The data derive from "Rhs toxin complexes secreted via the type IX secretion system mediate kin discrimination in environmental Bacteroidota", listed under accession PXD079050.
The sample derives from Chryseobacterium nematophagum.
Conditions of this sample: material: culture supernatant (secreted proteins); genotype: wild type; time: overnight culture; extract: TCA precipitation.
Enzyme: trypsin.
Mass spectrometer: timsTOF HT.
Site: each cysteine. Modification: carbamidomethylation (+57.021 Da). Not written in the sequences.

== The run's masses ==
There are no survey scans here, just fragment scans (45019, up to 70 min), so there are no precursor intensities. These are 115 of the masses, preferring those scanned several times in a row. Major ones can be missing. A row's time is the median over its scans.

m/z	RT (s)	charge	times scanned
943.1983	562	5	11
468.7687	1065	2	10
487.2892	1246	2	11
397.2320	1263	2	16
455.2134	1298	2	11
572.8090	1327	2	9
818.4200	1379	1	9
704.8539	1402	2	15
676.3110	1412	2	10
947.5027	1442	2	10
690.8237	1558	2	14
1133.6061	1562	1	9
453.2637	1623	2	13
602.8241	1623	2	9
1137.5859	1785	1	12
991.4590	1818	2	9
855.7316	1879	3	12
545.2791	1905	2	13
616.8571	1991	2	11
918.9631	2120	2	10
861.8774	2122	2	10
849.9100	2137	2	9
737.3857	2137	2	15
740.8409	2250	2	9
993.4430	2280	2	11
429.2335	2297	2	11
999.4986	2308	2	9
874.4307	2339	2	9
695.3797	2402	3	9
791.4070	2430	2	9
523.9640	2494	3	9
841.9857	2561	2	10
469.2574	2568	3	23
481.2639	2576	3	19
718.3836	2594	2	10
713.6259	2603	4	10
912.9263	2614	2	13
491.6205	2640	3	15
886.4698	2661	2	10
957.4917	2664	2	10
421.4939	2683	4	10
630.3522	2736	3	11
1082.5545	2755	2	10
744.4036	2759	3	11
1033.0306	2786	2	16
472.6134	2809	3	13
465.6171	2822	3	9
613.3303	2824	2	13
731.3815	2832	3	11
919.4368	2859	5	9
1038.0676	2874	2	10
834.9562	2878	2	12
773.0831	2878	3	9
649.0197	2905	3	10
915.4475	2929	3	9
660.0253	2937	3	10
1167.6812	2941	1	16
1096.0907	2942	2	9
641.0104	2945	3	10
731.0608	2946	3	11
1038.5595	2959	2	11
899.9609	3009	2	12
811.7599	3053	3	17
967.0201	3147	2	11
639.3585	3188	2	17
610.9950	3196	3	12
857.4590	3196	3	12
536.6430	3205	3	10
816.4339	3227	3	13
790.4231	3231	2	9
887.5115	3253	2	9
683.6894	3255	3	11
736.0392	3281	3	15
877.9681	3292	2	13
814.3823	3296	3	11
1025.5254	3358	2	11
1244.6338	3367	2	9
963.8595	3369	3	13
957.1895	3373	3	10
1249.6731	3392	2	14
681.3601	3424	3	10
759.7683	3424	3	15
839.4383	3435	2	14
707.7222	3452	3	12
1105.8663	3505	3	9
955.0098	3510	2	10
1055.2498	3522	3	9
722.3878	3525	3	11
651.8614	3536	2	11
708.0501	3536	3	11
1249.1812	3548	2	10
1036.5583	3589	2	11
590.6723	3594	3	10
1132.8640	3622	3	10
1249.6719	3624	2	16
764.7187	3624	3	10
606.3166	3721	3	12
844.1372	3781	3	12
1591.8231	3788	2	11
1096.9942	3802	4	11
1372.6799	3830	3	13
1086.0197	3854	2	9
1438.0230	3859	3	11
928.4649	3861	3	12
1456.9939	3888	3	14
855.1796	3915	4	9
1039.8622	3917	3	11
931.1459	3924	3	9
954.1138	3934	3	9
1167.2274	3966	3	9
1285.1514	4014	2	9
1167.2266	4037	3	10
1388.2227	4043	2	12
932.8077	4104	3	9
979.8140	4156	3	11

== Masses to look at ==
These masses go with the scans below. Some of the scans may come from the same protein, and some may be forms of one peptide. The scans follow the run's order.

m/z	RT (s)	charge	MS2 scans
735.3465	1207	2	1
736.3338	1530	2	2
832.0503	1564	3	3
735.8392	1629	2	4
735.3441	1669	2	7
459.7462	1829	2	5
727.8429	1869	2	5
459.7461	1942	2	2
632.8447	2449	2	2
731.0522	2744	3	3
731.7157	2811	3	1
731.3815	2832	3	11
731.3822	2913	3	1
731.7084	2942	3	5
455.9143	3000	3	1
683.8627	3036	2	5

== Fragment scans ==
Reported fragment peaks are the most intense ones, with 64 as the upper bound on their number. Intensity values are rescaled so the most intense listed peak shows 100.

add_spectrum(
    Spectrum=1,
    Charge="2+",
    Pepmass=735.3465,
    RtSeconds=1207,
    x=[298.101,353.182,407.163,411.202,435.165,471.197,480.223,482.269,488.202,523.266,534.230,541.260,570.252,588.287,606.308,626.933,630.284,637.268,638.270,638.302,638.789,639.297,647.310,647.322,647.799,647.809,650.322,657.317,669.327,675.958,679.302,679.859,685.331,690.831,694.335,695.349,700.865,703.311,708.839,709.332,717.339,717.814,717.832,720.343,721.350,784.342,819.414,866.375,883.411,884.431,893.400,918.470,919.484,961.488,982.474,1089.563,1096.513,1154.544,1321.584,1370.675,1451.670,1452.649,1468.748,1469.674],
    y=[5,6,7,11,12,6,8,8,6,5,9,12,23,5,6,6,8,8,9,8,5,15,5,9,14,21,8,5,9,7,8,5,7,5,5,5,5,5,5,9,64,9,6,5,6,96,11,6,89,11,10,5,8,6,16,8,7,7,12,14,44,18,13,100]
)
Matched peaks: y5 (637.268); y6 +F (784.342); y7 +V (883.411); y8 +V (982.474); y9 +N (1096.513); b6 (488.202); y6-64 (720.343); y7-17 (866.375); y8-64 (918.470); y12-18^2+ (647.310); y12-17^2+ (647.799); y13-18^2+ (690.831); b7-17 (570.252); b8-17 (669.327); precursor (1469.674)
Shortlist:
1. ASSAGNVVFNNSM[+15.9949]R [0.90]
Protein: T9SS C-terminal target domain-containing protein (D1632_04965, A0A3M7LFJ5)

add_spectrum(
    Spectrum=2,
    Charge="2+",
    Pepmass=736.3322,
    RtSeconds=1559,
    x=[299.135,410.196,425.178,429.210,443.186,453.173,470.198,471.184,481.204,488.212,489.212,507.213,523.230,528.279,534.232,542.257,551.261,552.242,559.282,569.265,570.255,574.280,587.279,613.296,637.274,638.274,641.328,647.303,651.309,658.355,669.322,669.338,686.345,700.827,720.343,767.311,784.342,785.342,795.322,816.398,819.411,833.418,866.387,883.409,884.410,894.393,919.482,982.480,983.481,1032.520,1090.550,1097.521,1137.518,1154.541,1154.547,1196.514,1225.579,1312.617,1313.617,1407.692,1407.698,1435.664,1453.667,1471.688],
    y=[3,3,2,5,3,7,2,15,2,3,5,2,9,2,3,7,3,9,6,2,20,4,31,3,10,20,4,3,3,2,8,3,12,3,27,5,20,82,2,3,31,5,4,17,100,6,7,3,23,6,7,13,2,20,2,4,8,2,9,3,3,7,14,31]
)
Matched peaks: y4 (523.230); y5 +N[+0.9840] (638.274); y6 +F (785.342); y7 +V (884.410); y8 +V (983.481); y9 +N (1097.521); y10 +G (1154.541); y11 +A (1225.579); y11^2+ (613.296); y12 +S (1312.617); b6 (488.212); b7 +V (587.279); b8 +V (686.345); b9 +F (833.418); y6-18 (767.311); y7-18 (866.387); y10-17 (1137.518); b4-18 (299.135); b6-18 (470.198); b6-17 (471.184); b7-18 (569.265); b7-17 (570.255); b8-17 (669.322); b9-17 (816.398); y12 isotope (1313.617)
Shortlist:
1. ASSAGNVVFN[+0.9840]NSM[+15.9949]R via the M+1 peak [0.50]
2. anything else [0.50]
Protein: T9SS C-terminal target domain-containing protein (D1632_04965, A0A3M7LFJ5), if the peptide is right

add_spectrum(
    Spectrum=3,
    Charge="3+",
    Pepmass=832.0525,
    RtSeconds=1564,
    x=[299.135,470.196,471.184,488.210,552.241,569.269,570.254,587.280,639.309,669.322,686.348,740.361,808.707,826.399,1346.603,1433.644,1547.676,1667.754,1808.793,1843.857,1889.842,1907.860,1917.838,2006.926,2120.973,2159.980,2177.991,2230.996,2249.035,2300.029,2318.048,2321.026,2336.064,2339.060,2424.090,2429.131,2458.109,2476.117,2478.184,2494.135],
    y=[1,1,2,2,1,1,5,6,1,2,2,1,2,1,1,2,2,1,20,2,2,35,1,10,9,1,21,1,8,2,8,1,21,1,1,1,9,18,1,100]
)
Relative to scan 1, the neutral mass is about 1024.46 Da heavier. Shared peaks include scan 1's b6. Moved by the same mass: scan 1's y6 to 1808.793 (y16 here), y7 to 1907.860 (y17 here), y8 to 2006.926 (y18 here), y9 to 2120.973 (y19 here).
Matched peaks: y6 (639.309); y7 +T (740.361); y12 (1346.603); y13 +S (1433.644); y14 +N (1547.676); y16 +FN (1808.793); y17 +V (1907.860); y18 +V (2006.926); y19 +N (2120.973); y20 +G (2177.991); y21 +A (2249.035); y22 +S (2336.064); b6 (488.210); b7 +V (587.280); b8 +V (686.348); b16 (1667.754); y17-64 (1843.857); y17-18 (1889.842); y20-18 (2159.980); y22-18 (2318.048); b4-18 (299.135); b6-18 (470.196); b6-17 (471.184); b7-18 (569.269); b7-17 (570.254); b8-17 (669.322); precursor (2494.135)
Shortlist:
1. ASSAGNVVFNNSM[+15.9949]RESSTGASYNK [0.99]
Protein: T9SS C-terminal target domain-containing protein (D1632_04965, A0A3M7LFJ5)

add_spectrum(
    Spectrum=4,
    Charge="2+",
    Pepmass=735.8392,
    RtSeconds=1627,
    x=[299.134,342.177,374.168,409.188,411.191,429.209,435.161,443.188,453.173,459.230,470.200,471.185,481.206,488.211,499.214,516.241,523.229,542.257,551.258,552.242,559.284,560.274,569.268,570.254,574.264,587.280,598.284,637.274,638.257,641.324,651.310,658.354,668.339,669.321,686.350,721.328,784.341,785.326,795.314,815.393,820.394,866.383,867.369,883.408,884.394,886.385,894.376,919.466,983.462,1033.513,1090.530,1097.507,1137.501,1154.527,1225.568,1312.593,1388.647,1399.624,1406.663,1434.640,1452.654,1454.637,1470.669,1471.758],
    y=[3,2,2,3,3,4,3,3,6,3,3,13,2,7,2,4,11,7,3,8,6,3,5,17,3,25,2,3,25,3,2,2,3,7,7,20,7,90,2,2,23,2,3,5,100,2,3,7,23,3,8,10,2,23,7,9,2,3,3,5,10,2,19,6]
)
Compared with scan 1, the neutral mass is about 0.99 Da heavier. Recurring here: that scan's b6. Shifted by that mass: that scan's y5 to 638.257, y6 to 785.326, y7 to 884.394, y8 to 983.462, y9 to 1097.507.
Matched peaks: y3 +SM[+15.9949]R (409.188); y4 +N (523.229); y5 +N[+0.9840] (638.257); y6 +F (785.326); y7 +V (884.394); y8 +V (983.462); y9 +N (1097.507); y10 +G (1154.527); y11 +A (1225.568); y12 +S (1312.593); y13 +S (1399.624); b5 (374.168); b6 +N (488.211); b7 +V (587.280); b8 +V (686.350); y4-64 (459.230); y6-64 (721.328); y7-64 (820.394); y7-18 (866.383); y7-17 (867.369); y8-64 (919.466); y9-64 (1033.513); y10-64 (1090.530); y10-17 (1137.501); b4-18 (299.134); b6-18 (470.200); b6-17 (471.185); b7-18 (569.268); b7-17 (570.254); b8-18 (668.339); b8-17 (669.321); a7 (559.284); a8 (658.354); precursor (1470.669); int. AGNV (342.177)
Shortlist:
1. ASSAGNVVFN[+0.9840]NSM[+15.9949]R [0.95]
Protein: T9SS C-terminal target domain-containing protein (D1632_04965, A0A3M7LFJ5)

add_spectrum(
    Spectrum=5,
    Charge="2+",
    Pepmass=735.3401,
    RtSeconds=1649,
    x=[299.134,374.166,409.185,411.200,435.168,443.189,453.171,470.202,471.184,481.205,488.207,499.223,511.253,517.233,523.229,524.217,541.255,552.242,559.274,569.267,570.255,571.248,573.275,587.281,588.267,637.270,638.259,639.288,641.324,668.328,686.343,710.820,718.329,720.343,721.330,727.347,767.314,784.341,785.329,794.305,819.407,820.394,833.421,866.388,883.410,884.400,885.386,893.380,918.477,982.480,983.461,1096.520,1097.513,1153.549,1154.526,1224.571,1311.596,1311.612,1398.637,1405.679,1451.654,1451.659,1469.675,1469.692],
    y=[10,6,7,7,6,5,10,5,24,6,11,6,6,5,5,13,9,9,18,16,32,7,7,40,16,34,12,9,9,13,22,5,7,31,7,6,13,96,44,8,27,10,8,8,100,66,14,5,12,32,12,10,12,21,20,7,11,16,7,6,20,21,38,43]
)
The same precursor as scan 1, but 7 min later. The peaks in common include that scan's b6, y5, y6, y7, y8 and y9.
Matched peaks: y3 +SM[+15.9949]R (409.185); y4 +N (523.229); y5 +N (637.270); y6 +F (784.341); y7 +V (883.410); y8 +V (982.480); y9 +N (1096.520); y10 +G (1153.549); y11 +A (1224.571); y12 +S (1311.612); y13 +S (1398.637); b5 (374.166); b6 +N (488.207); b7 +V (587.281); b8 +V (686.343); b9 +F (833.421); y5-64 (573.275); y6-64 (720.343); y6-17 (767.314); y7-64 (819.407); y7-17 (866.388); y8-64 (918.477); b4-18 (299.134); b6-18 (470.202); b6-17 (471.184); b7-18 (569.267); b7-17 (570.255); b8-18 (668.328); precursor (1469.675)
Shortlist:
1. ASSAGNVVFNNSM[+15.9949]R [0.99]
Protein: T9SS C-terminal target domain-containing protein (D1632_04965, A0A3M7LFJ5)

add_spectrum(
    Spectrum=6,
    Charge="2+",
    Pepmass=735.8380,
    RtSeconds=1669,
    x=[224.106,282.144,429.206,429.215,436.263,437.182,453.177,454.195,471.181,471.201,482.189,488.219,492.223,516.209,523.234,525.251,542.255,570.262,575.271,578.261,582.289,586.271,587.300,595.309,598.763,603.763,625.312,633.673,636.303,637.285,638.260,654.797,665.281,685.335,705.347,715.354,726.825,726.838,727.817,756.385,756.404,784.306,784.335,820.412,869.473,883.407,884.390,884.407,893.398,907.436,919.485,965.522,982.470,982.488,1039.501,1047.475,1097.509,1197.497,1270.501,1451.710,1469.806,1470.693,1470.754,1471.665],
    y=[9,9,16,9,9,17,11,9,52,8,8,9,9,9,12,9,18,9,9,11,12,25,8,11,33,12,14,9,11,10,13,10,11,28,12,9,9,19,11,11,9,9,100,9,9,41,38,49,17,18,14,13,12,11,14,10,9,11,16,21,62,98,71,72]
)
Compared with scan 1, the neutral mass is about 0.98 Da heavier. The peaks in common include scan 1's y6, y7 and y8. Shifted by that mass: scan 1's y9 to 1097.509.
Matched peaks: y4 (523.234); y6 +FN (784.335); y7 +V (883.407); y8 +V (982.470); y9 +N[+0.9840] (1097.509); b6-18 (471.181); b7-18 (570.262); precursor-18^2+ (726.825)
Shortlist:
1. ASSAGN[+0.9840]VVFNNSM[+15.9949]R [0.75]
2. anything else [0.25]
Protein: T9SS C-terminal target domain-containing protein (D1632_04965, A0A3M7LFJ5), if the peptide is right

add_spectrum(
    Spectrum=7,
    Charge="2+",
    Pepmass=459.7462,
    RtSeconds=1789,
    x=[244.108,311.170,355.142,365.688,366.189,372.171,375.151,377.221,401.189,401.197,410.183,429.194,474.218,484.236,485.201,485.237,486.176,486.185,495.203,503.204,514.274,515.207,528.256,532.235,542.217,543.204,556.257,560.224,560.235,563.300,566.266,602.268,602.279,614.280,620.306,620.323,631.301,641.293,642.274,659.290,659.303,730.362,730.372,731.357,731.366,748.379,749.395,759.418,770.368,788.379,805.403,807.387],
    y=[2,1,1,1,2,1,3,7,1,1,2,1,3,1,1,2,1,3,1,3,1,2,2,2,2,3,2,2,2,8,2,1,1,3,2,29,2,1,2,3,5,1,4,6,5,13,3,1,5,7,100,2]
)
Matched peaks: y3 +MVK (377.221); y4 +W (563.300); y5 +G (620.323); y6 +Q (748.379); y7 +G (805.403); y6-17 (731.357); y7-17 (788.379); int. GW (244.108); int. GWM (375.151); int. GWMV (474.218); int. QGWM (503.204)
Shortlist:
1. IGQGWMVK [0.99]
Protein: T9SS C-terminal target domain-containing protein (D1632_04965, A0A3M7LFJ5)

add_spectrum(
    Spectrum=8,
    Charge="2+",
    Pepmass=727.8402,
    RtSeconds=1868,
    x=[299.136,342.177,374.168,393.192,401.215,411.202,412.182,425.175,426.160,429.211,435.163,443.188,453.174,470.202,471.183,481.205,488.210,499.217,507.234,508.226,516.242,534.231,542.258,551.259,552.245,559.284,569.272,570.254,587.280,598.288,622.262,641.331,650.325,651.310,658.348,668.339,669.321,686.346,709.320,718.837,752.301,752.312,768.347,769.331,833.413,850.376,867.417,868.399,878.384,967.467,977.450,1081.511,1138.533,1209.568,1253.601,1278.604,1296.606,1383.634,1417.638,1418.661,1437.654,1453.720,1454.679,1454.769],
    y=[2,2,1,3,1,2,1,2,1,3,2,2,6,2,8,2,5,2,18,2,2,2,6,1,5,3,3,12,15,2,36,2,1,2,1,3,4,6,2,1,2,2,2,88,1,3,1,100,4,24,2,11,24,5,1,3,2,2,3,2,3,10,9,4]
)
Compared with scan 4, this peptide measures about 16.00 Da lighter. Shared peaks include scan 4's b5, b6, b7 and b8. Moved by the same mass: scan 4's y3 to 393.192, y4 to 507.234, y5 to 622.262, y6 to 769.331, y7 to 868.399.
Matched peaks: y3 +SMR (393.192); y4 +N (507.234); y5 +N[+0.9840] (622.262); y6 +F (769.331); y7 +V (868.399); y8 +V (967.467); y9 +N (1081.511); y10 +G (1138.533); y11 +A (1209.568); y12 +S (1296.606); y13 +S (1383.634); b5 (374.168); b6 +N (488.210); b7 +V (587.280); b8 +V (686.346); b9 +F (833.413); y6-17 (752.301); b4-18 (299.136); b6-18 (470.202); b6-17 (471.183); b7-18 (569.272); b7-17 (570.254); b8-18 (668.339); b8-17 (669.321); a7 (559.284); a8 (658.348); precursor-18^2+ (718.837); precursor (1454.679); int. AGNV (342.177)
Shortlist:
1. ASSAGNVVFN[+0.9840]NSMR [0.85]
2. ASSAGNVVFNN[+0.9840]SMR [0.10]
Protein: T9SS C-terminal target domain-containing protein (D1632_04965, A0A3M7LFJ5)

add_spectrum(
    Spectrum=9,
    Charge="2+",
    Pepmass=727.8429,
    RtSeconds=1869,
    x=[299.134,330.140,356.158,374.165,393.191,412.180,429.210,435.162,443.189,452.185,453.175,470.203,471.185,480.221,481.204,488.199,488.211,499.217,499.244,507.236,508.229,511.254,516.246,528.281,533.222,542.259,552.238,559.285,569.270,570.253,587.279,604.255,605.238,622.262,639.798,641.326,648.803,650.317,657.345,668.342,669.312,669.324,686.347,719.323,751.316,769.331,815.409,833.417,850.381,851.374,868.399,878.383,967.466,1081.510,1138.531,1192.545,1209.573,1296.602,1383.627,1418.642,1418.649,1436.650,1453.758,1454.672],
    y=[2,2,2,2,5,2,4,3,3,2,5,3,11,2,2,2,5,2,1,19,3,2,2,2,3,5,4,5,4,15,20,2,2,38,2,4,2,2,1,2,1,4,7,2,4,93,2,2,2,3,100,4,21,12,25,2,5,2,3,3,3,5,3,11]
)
The same precursor as scan 8 and at about the same time. Recurring here: that scan's y6, y7, y8, y9, y10, y11, y12 and y13.
Matched peaks: y3 +SMR (393.191); y4 +N (507.236); y5 +N[+0.9840] (622.262); y6 +F (769.331); y7 +V (868.399); y8 +V (967.466); y9 +N (1081.510); y10 +G (1138.531); y11 +A (1209.573); y12 +S (1296.602); y12^2+ (648.803); y13 +S (1383.627); b5 (374.165); b6 +N (488.211); b7 +V (587.279); b8 +V (686.347); b9 +F (833.417); y5-18 (604.255); y5-17 (605.238); y6-18 (751.316); y7-18 (850.381); y7-17 (851.374); y11-17 (1192.545); y12-18^2+ (639.798); b4-18 (299.134); b5-18 (356.158); b6-18 (470.203); b6-17 (471.185); b7-18 (569.270); b7-17 (570.253); b8-18 (668.342); b8-17 (669.324); b9-18 (815.409); a7 (559.285); precursor-17^2+ (719.323); precursor (1454.672); int. SAGN (330.140)
Shortlist:
1. ASSAGNVVFN[+0.9840]NSMR [0.95]
Protein: T9SS C-terminal target domain-containing protein (D1632_04965, A0A3M7LFJ5)

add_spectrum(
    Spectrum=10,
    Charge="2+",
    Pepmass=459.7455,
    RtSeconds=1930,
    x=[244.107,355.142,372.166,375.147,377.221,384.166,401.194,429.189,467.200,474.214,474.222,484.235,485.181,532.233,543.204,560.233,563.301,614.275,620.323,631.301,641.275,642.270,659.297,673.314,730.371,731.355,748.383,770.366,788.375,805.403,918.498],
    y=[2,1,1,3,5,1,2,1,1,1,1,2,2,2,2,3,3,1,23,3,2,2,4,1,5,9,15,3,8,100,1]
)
Same precursor as scan 7, but 2 min later. The peaks in common include that scan's y3, y4, y5, y6 and y7.
Matched peaks: y3 +MVK (377.221); y4 +W (563.301); y5 +G (620.323); y6 +Q (748.383); y7 +G (805.403); b6 (673.314); y6-17 (731.355); y7-17 (788.375); int. GW (244.107); int. QGW (372.166); int. GWM (375.147); int. GQGW (429.189); int. GWMV (474.214)
Shortlist:
1. IGQGWMVK [0.99]
Protein: T9SS C-terminal target domain-containing protein (D1632_04965, A0A3M7LFJ5)

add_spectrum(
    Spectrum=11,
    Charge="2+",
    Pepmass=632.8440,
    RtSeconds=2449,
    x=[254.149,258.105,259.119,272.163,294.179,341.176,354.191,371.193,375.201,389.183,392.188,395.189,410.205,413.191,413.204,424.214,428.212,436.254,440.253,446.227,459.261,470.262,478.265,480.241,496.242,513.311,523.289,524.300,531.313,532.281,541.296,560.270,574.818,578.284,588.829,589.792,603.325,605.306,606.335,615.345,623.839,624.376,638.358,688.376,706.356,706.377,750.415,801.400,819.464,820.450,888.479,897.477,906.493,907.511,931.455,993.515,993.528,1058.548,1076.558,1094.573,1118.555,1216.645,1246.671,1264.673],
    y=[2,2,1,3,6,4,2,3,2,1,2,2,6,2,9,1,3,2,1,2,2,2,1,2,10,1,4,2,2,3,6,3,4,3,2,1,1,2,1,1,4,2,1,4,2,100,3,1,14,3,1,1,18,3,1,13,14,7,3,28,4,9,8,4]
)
Matched peaks: y2 +FK (294.179); y4 +SD (496.242); y6 +PL (706.377); y7 +I (819.464); y8 +S (906.493); y9 +S (993.528); y10 +T (1094.573); b3 +AVT (272.163); b5 +SS (446.227); y3-17 (392.188); y6-18 (688.376); y8-18 (888.479); y10-18 (1076.558); b3-18 (254.149); b4-18 (341.176); b5-18 (428.212); b6-18 (541.296); b7-18 (638.358); precursor-18^2+ (623.839); precursor (1264.673); int. PLSD (413.204); int. PLSDF (560.270)
Shortlist:
1. AVTSSIPLSDFK [0.99]
Protein: T9SS C-terminal target domain-containing protein (D1632_04965, A0A3M7LFJ5)

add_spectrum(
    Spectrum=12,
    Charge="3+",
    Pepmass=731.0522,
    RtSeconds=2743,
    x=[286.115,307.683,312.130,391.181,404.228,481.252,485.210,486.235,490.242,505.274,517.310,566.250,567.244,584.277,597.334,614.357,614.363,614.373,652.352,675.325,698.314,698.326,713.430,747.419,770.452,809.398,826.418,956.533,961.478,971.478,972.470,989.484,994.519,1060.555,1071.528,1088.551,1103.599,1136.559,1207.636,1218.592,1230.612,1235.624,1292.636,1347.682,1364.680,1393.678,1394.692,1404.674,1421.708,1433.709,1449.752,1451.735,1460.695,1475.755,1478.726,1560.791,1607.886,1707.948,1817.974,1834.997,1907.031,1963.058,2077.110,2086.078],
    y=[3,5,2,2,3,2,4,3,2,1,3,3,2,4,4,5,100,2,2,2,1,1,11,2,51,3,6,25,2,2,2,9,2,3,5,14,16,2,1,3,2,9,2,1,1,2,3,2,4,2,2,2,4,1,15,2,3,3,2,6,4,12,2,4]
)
Matched peaks: y3 +TQR (404.228); y4 +I (517.310); y5 +P (614.363); y5^2+ (307.683); y6 +V (713.430); y7 +G (770.452); y8 +W (956.533); y9 +F (1103.599); y12^2+ +KYV (747.419); y13 +N (1607.886); y15 +QV (1834.997); y17 +GA (1963.058); y18 +N (2077.110); b3 +NNG (286.115); b5 +AQ (485.210); b6 +V (584.277); b7 +N (698.326); b8 +K (826.418); b9 +Y (989.484); b10 +V (1088.551); b11 +F (1235.624); b12 +W (1421.708); b13 +G (1478.726); y5-17 (597.334); y15-17 (1817.974); b6-17 (567.244); b8-17 (809.398); b9-18 (971.478); b9-17 (972.470); b9-18^2+ (486.235); b10-17 (1071.528); b11-17 (1218.592); b12-17 (1404.674); b13-18 (1460.695); a10 (1060.555); int. VFWG (490.242); int. VNKY (505.274)
Shortlist:
1. NNGAQVNKYVFWGVPITQR [0.99]
Protein: T9SS C-terminal target domain-containing protein (D1632_04965, A0A3M7LFJ5)

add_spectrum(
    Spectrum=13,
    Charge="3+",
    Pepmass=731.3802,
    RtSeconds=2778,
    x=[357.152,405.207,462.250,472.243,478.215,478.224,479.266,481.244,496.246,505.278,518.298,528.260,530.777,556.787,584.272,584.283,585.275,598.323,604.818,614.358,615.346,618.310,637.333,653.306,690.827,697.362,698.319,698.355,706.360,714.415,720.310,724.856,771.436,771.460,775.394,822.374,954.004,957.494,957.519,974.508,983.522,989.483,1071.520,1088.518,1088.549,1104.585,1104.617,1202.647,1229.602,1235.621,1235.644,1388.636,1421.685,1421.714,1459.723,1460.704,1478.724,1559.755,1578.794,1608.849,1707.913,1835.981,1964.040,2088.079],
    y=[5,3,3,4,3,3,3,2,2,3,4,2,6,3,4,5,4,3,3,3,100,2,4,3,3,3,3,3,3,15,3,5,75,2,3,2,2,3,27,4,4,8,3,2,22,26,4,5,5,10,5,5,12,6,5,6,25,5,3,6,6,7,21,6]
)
Compared with scan 12, this peptide measures about 0.98 Da heavier. The peaks in common include that scan's b6, b7, b9, b10, b11, b12 and b13. Moved by the same mass: scan 12's y3 to 405.207, y4 to 518.298, y5 to 615.346, y6 to 714.415, y7 to 771.436.
Matched peaks: y3 +TQ[+0.9840]R (405.207); y4 +I (518.298); y5 +P (615.346); y6 +V (714.415); y7 +G (771.436); y8 +W (957.519); y8^2+ (479.266); y9 +F (1104.585); y13 (1608.849); y14 +V (1707.913); y15 +Q (1835.981); y16^2+ +A (954.004); y17 +G (1964.040); b4 (357.152); b6 +QV (584.283); b7 +N (698.319); b9 +KY (989.483); b10 +V (1088.549); b11 +F (1235.621); b11^2+ (618.310); b12 +W (1421.685); b13 +G (1478.724); y5-17 (598.323); b10-17 (1071.520); b13-18 (1460.704); b14-18 (1559.755); int. VNKY (505.278)
Shortlist:
1. NNGAQVNKYVFWGVPITQ[+0.9840]R [0.95]
Protein: T9SS C-terminal target domain-containing protein (D1632_04965, A0A3M7LFJ5)

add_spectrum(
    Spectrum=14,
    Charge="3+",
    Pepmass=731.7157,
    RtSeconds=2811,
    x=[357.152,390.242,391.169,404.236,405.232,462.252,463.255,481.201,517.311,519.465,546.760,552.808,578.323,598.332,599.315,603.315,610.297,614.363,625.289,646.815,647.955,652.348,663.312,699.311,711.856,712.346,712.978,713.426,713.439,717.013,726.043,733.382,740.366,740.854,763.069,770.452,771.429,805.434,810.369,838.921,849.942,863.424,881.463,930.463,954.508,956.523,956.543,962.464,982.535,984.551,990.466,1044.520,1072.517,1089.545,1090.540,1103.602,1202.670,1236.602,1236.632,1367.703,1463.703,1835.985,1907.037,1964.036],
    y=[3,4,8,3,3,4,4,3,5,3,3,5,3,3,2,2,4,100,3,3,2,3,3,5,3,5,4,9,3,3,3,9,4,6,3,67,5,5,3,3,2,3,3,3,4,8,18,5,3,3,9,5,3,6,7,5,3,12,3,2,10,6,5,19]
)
Matched peaks: y4 (517.311); y5 +P (614.363); y6 +V (713.426); y7 +G (770.452); y8 +W (956.523); y9 +F (1103.602); y10 +V (1202.670); y15 (1835.985); y16 +A (1907.037); y17 +G (1964.036); y17^2+ (982.535); b4 (357.152); b7 +QVN[+0.9840] (699.311); b9 +KY (990.466); b10 +V (1089.545); b11 +F (1236.602); b12^2+ +W (711.856); b13^2+ +G (740.366); b8-17 (810.369); b10-17 (1072.517); b11-17^2+ (610.297); a9 (962.464); b10 isotope (1090.540)
Shortlist:
1. NNGAQVN[+0.9840]KYVFWGVPITQR via the M+1 peak [0.90]
Protein: T9SS C-terminal target domain-containing protein (D1632_04965, A0A3M7LFJ5)

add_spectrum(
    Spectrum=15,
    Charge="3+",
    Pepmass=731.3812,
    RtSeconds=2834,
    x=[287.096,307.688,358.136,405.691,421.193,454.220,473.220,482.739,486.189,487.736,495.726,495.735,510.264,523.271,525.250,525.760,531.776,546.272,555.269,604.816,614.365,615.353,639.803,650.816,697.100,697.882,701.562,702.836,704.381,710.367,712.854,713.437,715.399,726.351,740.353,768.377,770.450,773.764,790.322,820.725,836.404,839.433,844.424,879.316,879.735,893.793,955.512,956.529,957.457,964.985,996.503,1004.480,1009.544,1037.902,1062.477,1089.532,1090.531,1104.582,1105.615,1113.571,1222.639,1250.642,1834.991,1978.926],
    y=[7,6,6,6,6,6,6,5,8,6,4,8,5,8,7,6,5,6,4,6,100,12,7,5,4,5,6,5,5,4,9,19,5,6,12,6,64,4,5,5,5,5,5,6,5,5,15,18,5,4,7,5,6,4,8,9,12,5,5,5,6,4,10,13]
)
Relative to scan 12, the neutral mass is about 0.99 Da heavier. Recurring here: that scan's y5, y5^2+, y6, y7, y8 and y15. Moved by the same mass: that scan's b3 to 287.096, b5 to 486.189, b10 to 1089.532.
Matched peaks: y5 (614.365); y5^2+ (307.688); y6 +V (713.437); y7 +G (770.450); y8 +W (956.529); y15 (1834.991); b3 +NN[+0.9840]G (287.096); b4 +A (358.136); b5 +Q (486.189); b9^2+ (495.735); b10 +V (1089.532); b13^2+ +FWG (740.353); b8-17^2+ (405.691); b12-18^2+ (702.836)
Shortlist:
1. NN[+0.9840]GAQVNKYVFWGVPITQR [0.70]
2. N[+0.9840]NGAQVNKYVFWGVPITQR [0.30]
Protein: T9SS C-terminal target domain-containing protein (D1632_04965, A0A3M7LFJ5)

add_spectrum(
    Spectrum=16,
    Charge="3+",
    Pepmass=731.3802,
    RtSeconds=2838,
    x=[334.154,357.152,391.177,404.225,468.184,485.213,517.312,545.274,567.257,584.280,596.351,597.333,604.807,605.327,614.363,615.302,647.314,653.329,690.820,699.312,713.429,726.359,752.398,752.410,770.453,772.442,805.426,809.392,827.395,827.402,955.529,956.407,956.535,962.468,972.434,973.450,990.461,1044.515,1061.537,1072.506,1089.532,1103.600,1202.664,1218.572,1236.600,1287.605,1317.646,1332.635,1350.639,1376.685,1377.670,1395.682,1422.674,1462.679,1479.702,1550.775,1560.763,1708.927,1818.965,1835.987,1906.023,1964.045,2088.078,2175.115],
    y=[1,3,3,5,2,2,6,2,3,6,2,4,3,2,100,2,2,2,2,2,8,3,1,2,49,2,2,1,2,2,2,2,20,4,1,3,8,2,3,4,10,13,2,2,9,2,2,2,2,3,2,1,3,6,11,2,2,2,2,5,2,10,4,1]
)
Same precursor as scan 13. A modification may sit on another residue here, which would move the fragments between the two sites. Recurring here: scan 13's b4, b6, y15 and y17.
Matched peaks: y3 +TQR (404.225); y4 +I (517.312); y5 +P (614.363); y6 +V (713.429); y7 +G (770.453); y8 +W (956.535); y9 +F (1103.600); y10 +V (1202.664); y15 (1835.987); y17 +GA (1964.045); b4 (357.152); b5 +Q (485.213); b6 +V (584.280); b7 +N[+0.9840] (699.312); b8 +K (827.402); b9 +Y (990.461); b10 +V (1089.532); b10^2+ (545.274); b11 +F (1236.600); b12 +W (1422.674); b13 +G (1479.702); y5-18 (596.351); y5-17 (597.333); y15-17 (1818.965); b5-17 (468.184); b6-17 (567.257); b8-18 (809.392); b9-17 (973.450); b10-17 (1072.506); b13-17 (1462.679); b14-18 (1560.763); a9 (962.468); a10 (1061.537); int. FW (334.154); int. FWG (391.177)
Shortlist:
1. NNGAQVN[+0.9840]KYVFWGVPITQR [0.98]
Protein: T9SS C-terminal target domain-containing protein (D1632_04965, A0A3M7LFJ5)

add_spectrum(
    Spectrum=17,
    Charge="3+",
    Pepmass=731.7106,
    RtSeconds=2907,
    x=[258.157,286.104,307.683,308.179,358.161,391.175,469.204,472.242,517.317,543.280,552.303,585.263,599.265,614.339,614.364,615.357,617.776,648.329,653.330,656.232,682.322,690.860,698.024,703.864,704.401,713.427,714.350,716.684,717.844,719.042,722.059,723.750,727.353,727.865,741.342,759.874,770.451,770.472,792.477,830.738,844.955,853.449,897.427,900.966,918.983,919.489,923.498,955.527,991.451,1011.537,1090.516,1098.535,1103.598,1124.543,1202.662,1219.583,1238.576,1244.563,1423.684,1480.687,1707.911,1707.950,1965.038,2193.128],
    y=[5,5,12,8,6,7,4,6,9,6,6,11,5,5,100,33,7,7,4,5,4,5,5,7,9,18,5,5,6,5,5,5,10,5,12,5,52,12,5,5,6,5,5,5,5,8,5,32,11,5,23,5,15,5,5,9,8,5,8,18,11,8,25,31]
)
Matched peaks: y4 (517.317); y5 +P (614.364); y5^2+ (307.683); y6 +V (713.427); y7 +G (770.451); y9 +FW (1103.598); y9^2+ (552.303); y10 +V (1202.662); y14 (1707.911); b6 (585.263); b9 +N[+0.9840]KY (991.451); b10 +V (1090.516); b12 +FW (1423.684); b13 +G (1480.687); b11-18 (1219.583); int. FWG (391.175)
Shortlist:
1. NN[+0.9840]GAQVN[+0.9840]KYVFWGVPITQR [0.35]
2. NNGAQ[+0.9840]VN[+0.9840]KYVFWGVPITQR [0.25]
3. N[+0.9840]NGAQVN[+0.9840]KYVFWGVPITQR [0.15]
4. N[+0.9840]N[+0.9840]GAQVNKYVFWGVPITQR [0.05]
5. anything else [0.20]
Protein: T9SS C-terminal target domain-containing protein (D1632_04965, A0A3M7LFJ5)

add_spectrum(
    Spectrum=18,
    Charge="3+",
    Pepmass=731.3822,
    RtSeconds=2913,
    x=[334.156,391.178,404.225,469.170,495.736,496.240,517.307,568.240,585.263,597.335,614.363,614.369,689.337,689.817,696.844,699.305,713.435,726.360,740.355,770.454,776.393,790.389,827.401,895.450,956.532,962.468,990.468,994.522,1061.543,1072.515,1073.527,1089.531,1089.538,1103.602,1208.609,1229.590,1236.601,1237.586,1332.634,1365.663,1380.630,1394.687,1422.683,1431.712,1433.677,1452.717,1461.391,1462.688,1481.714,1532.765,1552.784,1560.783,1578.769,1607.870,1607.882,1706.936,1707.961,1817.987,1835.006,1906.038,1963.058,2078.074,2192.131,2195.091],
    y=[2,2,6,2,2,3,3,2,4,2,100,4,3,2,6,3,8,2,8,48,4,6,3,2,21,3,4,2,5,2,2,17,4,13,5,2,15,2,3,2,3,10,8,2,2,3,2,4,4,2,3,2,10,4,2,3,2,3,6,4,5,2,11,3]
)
Same precursor as scan 16. A modification may sit on another residue here, which would move the fragments between the two sites. Shared peaks include that scan's b12, y3, y4, y5, y6, y7, y8 and y9.
Matched peaks: y3 +TQR (404.225); y4 +I (517.307); y5 +P (614.363); y6 +V (713.435); y7 +G (770.454); y8 +W (956.532); y9 +F (1103.602); y13 (1607.870); y14 +V (1706.936); y15 +Q (1835.006); y16 +A (1906.038); y17 +G (1963.058); y18 +N[+0.9840] (2078.074); b6 (585.263); b7 +N (699.305); b8 +K (827.401); b9 +Y (990.468); b9^2+ (495.736); b10 +V (1089.531); b11 +F (1236.601); b12 +W (1422.683); b13^2+ +G (740.355); b14 +V (1578.769); y5-17 (597.335); y15-17 (1817.987); b5-17 (469.170); b6-17 (568.240); b10-17 (1072.515); b13-17 (1462.688); a9 (962.468); a10 (1061.543); a11 (1208.609); a12 (1394.687); precursor (2192.131); int. FW (334.156); int. FWG (391.178); b9^2+ isotope (496.240); b10-17 isotope (1073.527)
Shortlist:
1. NN[+0.9840]GAQVNKYVFWGVPITQR [0.90]
2. N[+0.9840]NGAQVNKYVFWGVPITQR [0.05]
Protein: T9SS C-terminal target domain-containing protein (D1632_04965, A0A3M7LFJ5)

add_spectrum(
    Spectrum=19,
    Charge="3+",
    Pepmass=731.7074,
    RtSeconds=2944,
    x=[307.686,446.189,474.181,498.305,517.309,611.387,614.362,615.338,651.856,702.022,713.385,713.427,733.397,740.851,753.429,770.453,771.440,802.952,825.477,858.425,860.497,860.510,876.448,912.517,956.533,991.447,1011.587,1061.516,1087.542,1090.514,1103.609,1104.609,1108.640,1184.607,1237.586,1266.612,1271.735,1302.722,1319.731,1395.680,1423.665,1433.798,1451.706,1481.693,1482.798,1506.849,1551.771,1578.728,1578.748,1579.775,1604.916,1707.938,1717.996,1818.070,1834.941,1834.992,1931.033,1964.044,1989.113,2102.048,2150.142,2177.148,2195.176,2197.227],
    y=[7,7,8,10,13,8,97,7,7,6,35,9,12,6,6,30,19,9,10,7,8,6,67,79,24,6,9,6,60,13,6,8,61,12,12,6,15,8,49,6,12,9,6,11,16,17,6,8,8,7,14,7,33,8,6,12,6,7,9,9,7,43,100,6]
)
Matched peaks: y4 (517.309); y5 +P (614.362); y5^2+ (307.686); y6 +V (713.427); y7 +G (770.453); y8 +W (956.533); y9 +F (1103.609); y15 (1834.992); b9 (991.447); b10 +V (1090.514); b11 +F (1237.586); b12 +W (1423.665); b13^2+ +G (740.851); b14 +V (1579.775); y7-17 (753.429); y9 isotope (1104.609)
Shortlist:
1. N[+0.9840]N[+0.9840]GAQVNKYVFWGVPITQR [0.40]
2. NN[+0.9840]GAQVN[+0.9840]KYVFWGVPITQR [0.20]
3. NN[+0.9840]GAQ[+0.9840]VNKYVFWGVPITQR [0.15]
4. N[+0.9840]NGAQVN[+0.9840]KYVFWGVPITQR [0.05]
5. anything else [0.20]
Protein: T9SS C-terminal target domain-containing protein (D1632_04965, A0A3M7LFJ5)

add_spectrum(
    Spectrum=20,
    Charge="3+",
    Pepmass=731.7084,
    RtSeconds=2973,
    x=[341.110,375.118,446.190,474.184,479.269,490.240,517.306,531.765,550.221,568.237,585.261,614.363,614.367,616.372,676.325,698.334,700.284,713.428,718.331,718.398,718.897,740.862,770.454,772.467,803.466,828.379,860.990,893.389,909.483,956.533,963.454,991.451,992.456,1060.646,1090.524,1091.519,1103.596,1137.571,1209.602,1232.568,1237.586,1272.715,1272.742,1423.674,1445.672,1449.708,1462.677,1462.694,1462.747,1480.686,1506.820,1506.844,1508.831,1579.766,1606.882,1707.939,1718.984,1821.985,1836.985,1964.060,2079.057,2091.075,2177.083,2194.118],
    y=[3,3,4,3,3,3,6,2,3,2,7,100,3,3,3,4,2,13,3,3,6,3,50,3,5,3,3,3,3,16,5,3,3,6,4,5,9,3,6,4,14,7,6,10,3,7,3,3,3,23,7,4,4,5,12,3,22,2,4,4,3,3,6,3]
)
Against scan 18, the neutral mass is about 0.98 Da heavier. The peaks in common include that scan's b6, y4, y5, y6, y7, y8 and y9. Shifted by that mass: scan 18's b7 to 700.284, b8 to 828.379, b9 to 991.451, b10 to 1090.524, b11 to 1237.586.
Matched peaks: y4 (517.306); y5 +P (614.363); y6 +V (713.428); y7 +G (770.454); y8 +W (956.533); y9 +F (1103.596); y14 (1707.939); y17 +GAQ (1964.060); y18 +N[+0.9840] (2079.057); b6 (585.261); b7 +N[+0.9840] (700.284); b8 +K (828.379); b9 +Y (991.451); b10 +V (1090.524); b11 +F (1237.586); b12 +W (1423.674); b13 +G (1480.686); b14 +V (1579.766); y15-18^2+ (909.483); b4-17 (341.110); b6-17 (568.237); b13-18 (1462.677); a9 (963.454); b9 isotope (992.456); b10 isotope (1091.519)
Shortlist:
1. NN[+0.9840]GAQVN[+0.9840]KYVFWGVPITQR [0.70]
2. N[+0.9840]N[+0.9840]GAQVNKYVFWGVPITQR [0.10]
3. N[+0.9840]NGAQVN[+0.9840]KYVFWGVPITQR [0.10]
Protein: T9SS C-terminal target domain-containing protein (D1632_04965, A0A3M7LFJ5)

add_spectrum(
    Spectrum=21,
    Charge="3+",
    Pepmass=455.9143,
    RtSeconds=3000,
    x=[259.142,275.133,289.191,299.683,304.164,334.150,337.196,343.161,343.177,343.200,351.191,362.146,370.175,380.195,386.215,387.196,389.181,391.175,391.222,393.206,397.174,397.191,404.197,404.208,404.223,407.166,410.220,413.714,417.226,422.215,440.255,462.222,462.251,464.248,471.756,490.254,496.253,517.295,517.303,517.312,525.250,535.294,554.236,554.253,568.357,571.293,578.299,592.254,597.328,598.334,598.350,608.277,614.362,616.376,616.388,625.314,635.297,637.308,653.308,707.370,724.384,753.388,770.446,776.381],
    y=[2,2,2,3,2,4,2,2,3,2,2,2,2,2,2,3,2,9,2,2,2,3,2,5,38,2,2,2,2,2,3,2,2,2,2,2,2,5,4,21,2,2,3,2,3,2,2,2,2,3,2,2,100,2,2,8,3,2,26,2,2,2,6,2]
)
Relative to scan 12, the neutral mass is about 825.41 Da lighter. Recurring here: scan 12's y3, y4, y5 and y7. Moved by the same mass: that scan's b13 to 653.308 (b5 here).
Matched peaks: y3 +TQR (404.223); y4 +I (517.312); y5 +P (614.362); y7 +GV (770.446); b5 (653.308); y3-18 (386.215); y3-17 (387.196); y5-17 (597.328); b5-18 (635.297); a5 (625.314); int. WGV (343.177); int. ITQ (343.200); int. FWG (391.175)
Shortlist:
1. YVFWGVPITQR [0.99]
Protein: T9SS C-terminal target domain-containing protein (D1632_04965, A0A3M7LFJ5)

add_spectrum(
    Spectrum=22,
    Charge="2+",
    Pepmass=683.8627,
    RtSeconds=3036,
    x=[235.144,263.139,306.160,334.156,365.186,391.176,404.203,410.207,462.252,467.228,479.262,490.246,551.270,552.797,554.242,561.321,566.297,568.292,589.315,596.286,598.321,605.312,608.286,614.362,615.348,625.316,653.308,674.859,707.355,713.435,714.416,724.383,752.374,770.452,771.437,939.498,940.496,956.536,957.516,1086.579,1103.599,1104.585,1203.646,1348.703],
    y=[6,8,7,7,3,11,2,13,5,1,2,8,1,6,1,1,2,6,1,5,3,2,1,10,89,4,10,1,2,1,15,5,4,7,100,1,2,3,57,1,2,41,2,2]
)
Relative to scan 21, the neutral mass is about 0.99 Da heavier. Recurring here: scan 21's b5. Moved by the same mass: scan 21's y5 to 615.348, y7 to 771.437.
Matched peaks: y5 (615.348); y6 +V (714.416); y7 +G (771.437); y8 +W (957.516); y8^2+ (479.262); y9 +F (1104.585); y9^2+ (552.797); y10 +V (1203.646); b2 +YV (263.139); b3 +F (410.207); b4 +W (596.286); b5 +G (653.308); b6 +V (752.374); y5-17 (598.321); y8-18 (939.498); y8-17 (940.496); y9-18 (1086.579); a2 (235.144); a4 (568.292); a5 (625.316); a6 (724.383); precursor-18^2+ (674.859); int. FW-28 (306.160); int. FW (334.156); int. FWG (391.176); int. VFWG (490.246)
Shortlist:
1. YVFWGVPITQ[+0.9840]R [0.95]
Protein: T9SS C-terminal target domain-containing protein (D1632_04965, A0A3M7LFJ5)

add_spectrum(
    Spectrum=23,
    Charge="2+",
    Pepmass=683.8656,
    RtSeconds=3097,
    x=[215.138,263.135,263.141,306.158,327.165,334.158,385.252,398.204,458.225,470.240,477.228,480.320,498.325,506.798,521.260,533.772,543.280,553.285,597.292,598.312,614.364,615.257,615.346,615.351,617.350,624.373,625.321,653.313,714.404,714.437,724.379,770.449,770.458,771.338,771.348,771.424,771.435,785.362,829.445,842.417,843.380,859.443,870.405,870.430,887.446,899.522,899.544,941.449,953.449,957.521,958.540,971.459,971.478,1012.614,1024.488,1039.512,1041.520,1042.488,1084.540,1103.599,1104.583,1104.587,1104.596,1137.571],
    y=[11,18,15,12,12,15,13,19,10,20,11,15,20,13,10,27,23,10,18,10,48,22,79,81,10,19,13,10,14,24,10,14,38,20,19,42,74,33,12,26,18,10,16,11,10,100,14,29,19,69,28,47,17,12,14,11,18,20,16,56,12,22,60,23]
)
The same precursor as scan 22. Shared peaks include that scan's b2, b5, y5, y6, y7, y8 and y9.
Matched peaks: y5 (615.346); y6 +V (714.404); y7 +G (771.435); y8 +W (957.521); y9 +F (1104.583); b2 +YV (263.141); b5 +FWG (653.313); y5-17 (598.312)
Shortlist:
1. YVFWGVPITQ[+0.9840]R [0.95]
Protein: T9SS C-terminal target domain-containing protein (D1632_04965, A0A3M7LFJ5)

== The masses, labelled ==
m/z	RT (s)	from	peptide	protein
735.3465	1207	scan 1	ASSAGNVVFNNSM[+15.9949]R	T9SS C-terminal target domain-containing protein (A0A3M7LFJ5)
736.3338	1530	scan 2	ASSAGNVVFN[+0.9840]NSM[+15.9949]R via the M+1 peak (uncertain)	T9SS C-terminal target domain-containing protein (A0A3M7LFJ5), if the peptide is right
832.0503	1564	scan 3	ASSAGNVVFNNSM[+15.9949]RESSTGASYNK	T9SS C-terminal target domain-containing protein (A0A3M7LFJ5)
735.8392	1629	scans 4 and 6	ASSAGNVVFN[+0.9840]NSM[+15.9949]R	T9SS C-terminal target domain-containing protein (A0A3M7LFJ5)
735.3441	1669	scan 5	ASSAGNVVFNNSM[+15.9949]R	T9SS C-terminal target domain-containing protein (A0A3M7LFJ5)
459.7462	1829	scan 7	IGQGWMVK	T9SS C-terminal target domain-containing protein (A0A3M7LFJ5)
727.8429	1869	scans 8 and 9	ASSAGNVVFN[+0.9840]NSMR	T9SS C-terminal target domain-containing protein (A0A3M7LFJ5)
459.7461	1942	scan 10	IGQGWMVK	T9SS C-terminal target domain-containing protein (A0A3M7LFJ5)
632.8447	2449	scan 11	AVTSSIPLSDFK	T9SS C-terminal target domain-containing protein (A0A3M7LFJ5)
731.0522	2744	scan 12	NNGAQVNKYVFWGVPITQR	T9SS C-terminal target domain-containing protein (A0A3M7LFJ5)
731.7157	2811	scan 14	NNGAQVN[+0.9840]KYVFWGVPITQR via the M+1 peak	T9SS C-terminal target domain-containing protein (A0A3M7LFJ5)
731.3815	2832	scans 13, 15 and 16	NNGAQVN[+0.9840]KYVFWGVPITQR	T9SS C-terminal target domain-containing protein (A0A3M7LFJ5)
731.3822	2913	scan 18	NN[+0.9840]GAQVNKYVFWGVPITQR (site uncertain)	T9SS C-terminal target domain-containing protein (A0A3M7LFJ5)
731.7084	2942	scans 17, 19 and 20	NN[+0.9840]GAQVN[+0.9840]KYVFWGVPITQR (site uncertain)	T9SS C-terminal target domain-containing protein (A0A3M7LFJ5)
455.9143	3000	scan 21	YVFWGVPITQR	T9SS C-terminal target domain-containing protein (A0A3M7LFJ5)
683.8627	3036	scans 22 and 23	YVFWGVPITQ[+0.9840]R	T9SS C-terminal target domain-containing protein (A0A3M7LFJ5)

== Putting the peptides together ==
- Scans 1, 3, 4, 5, 7, 8, 9, 10, 11, 12, 13, 14, 15, 16, 17, 18, 19, 20, 21, 22 and 23: 6 peptides of T9SS C-terminal target domain-containing protein (D1632_04965, A0A3M7LFJ5). These scans cover residues 195-206, 383-401 and 550-581 of its 806 residues. Scans 2 and 6 may belong here too.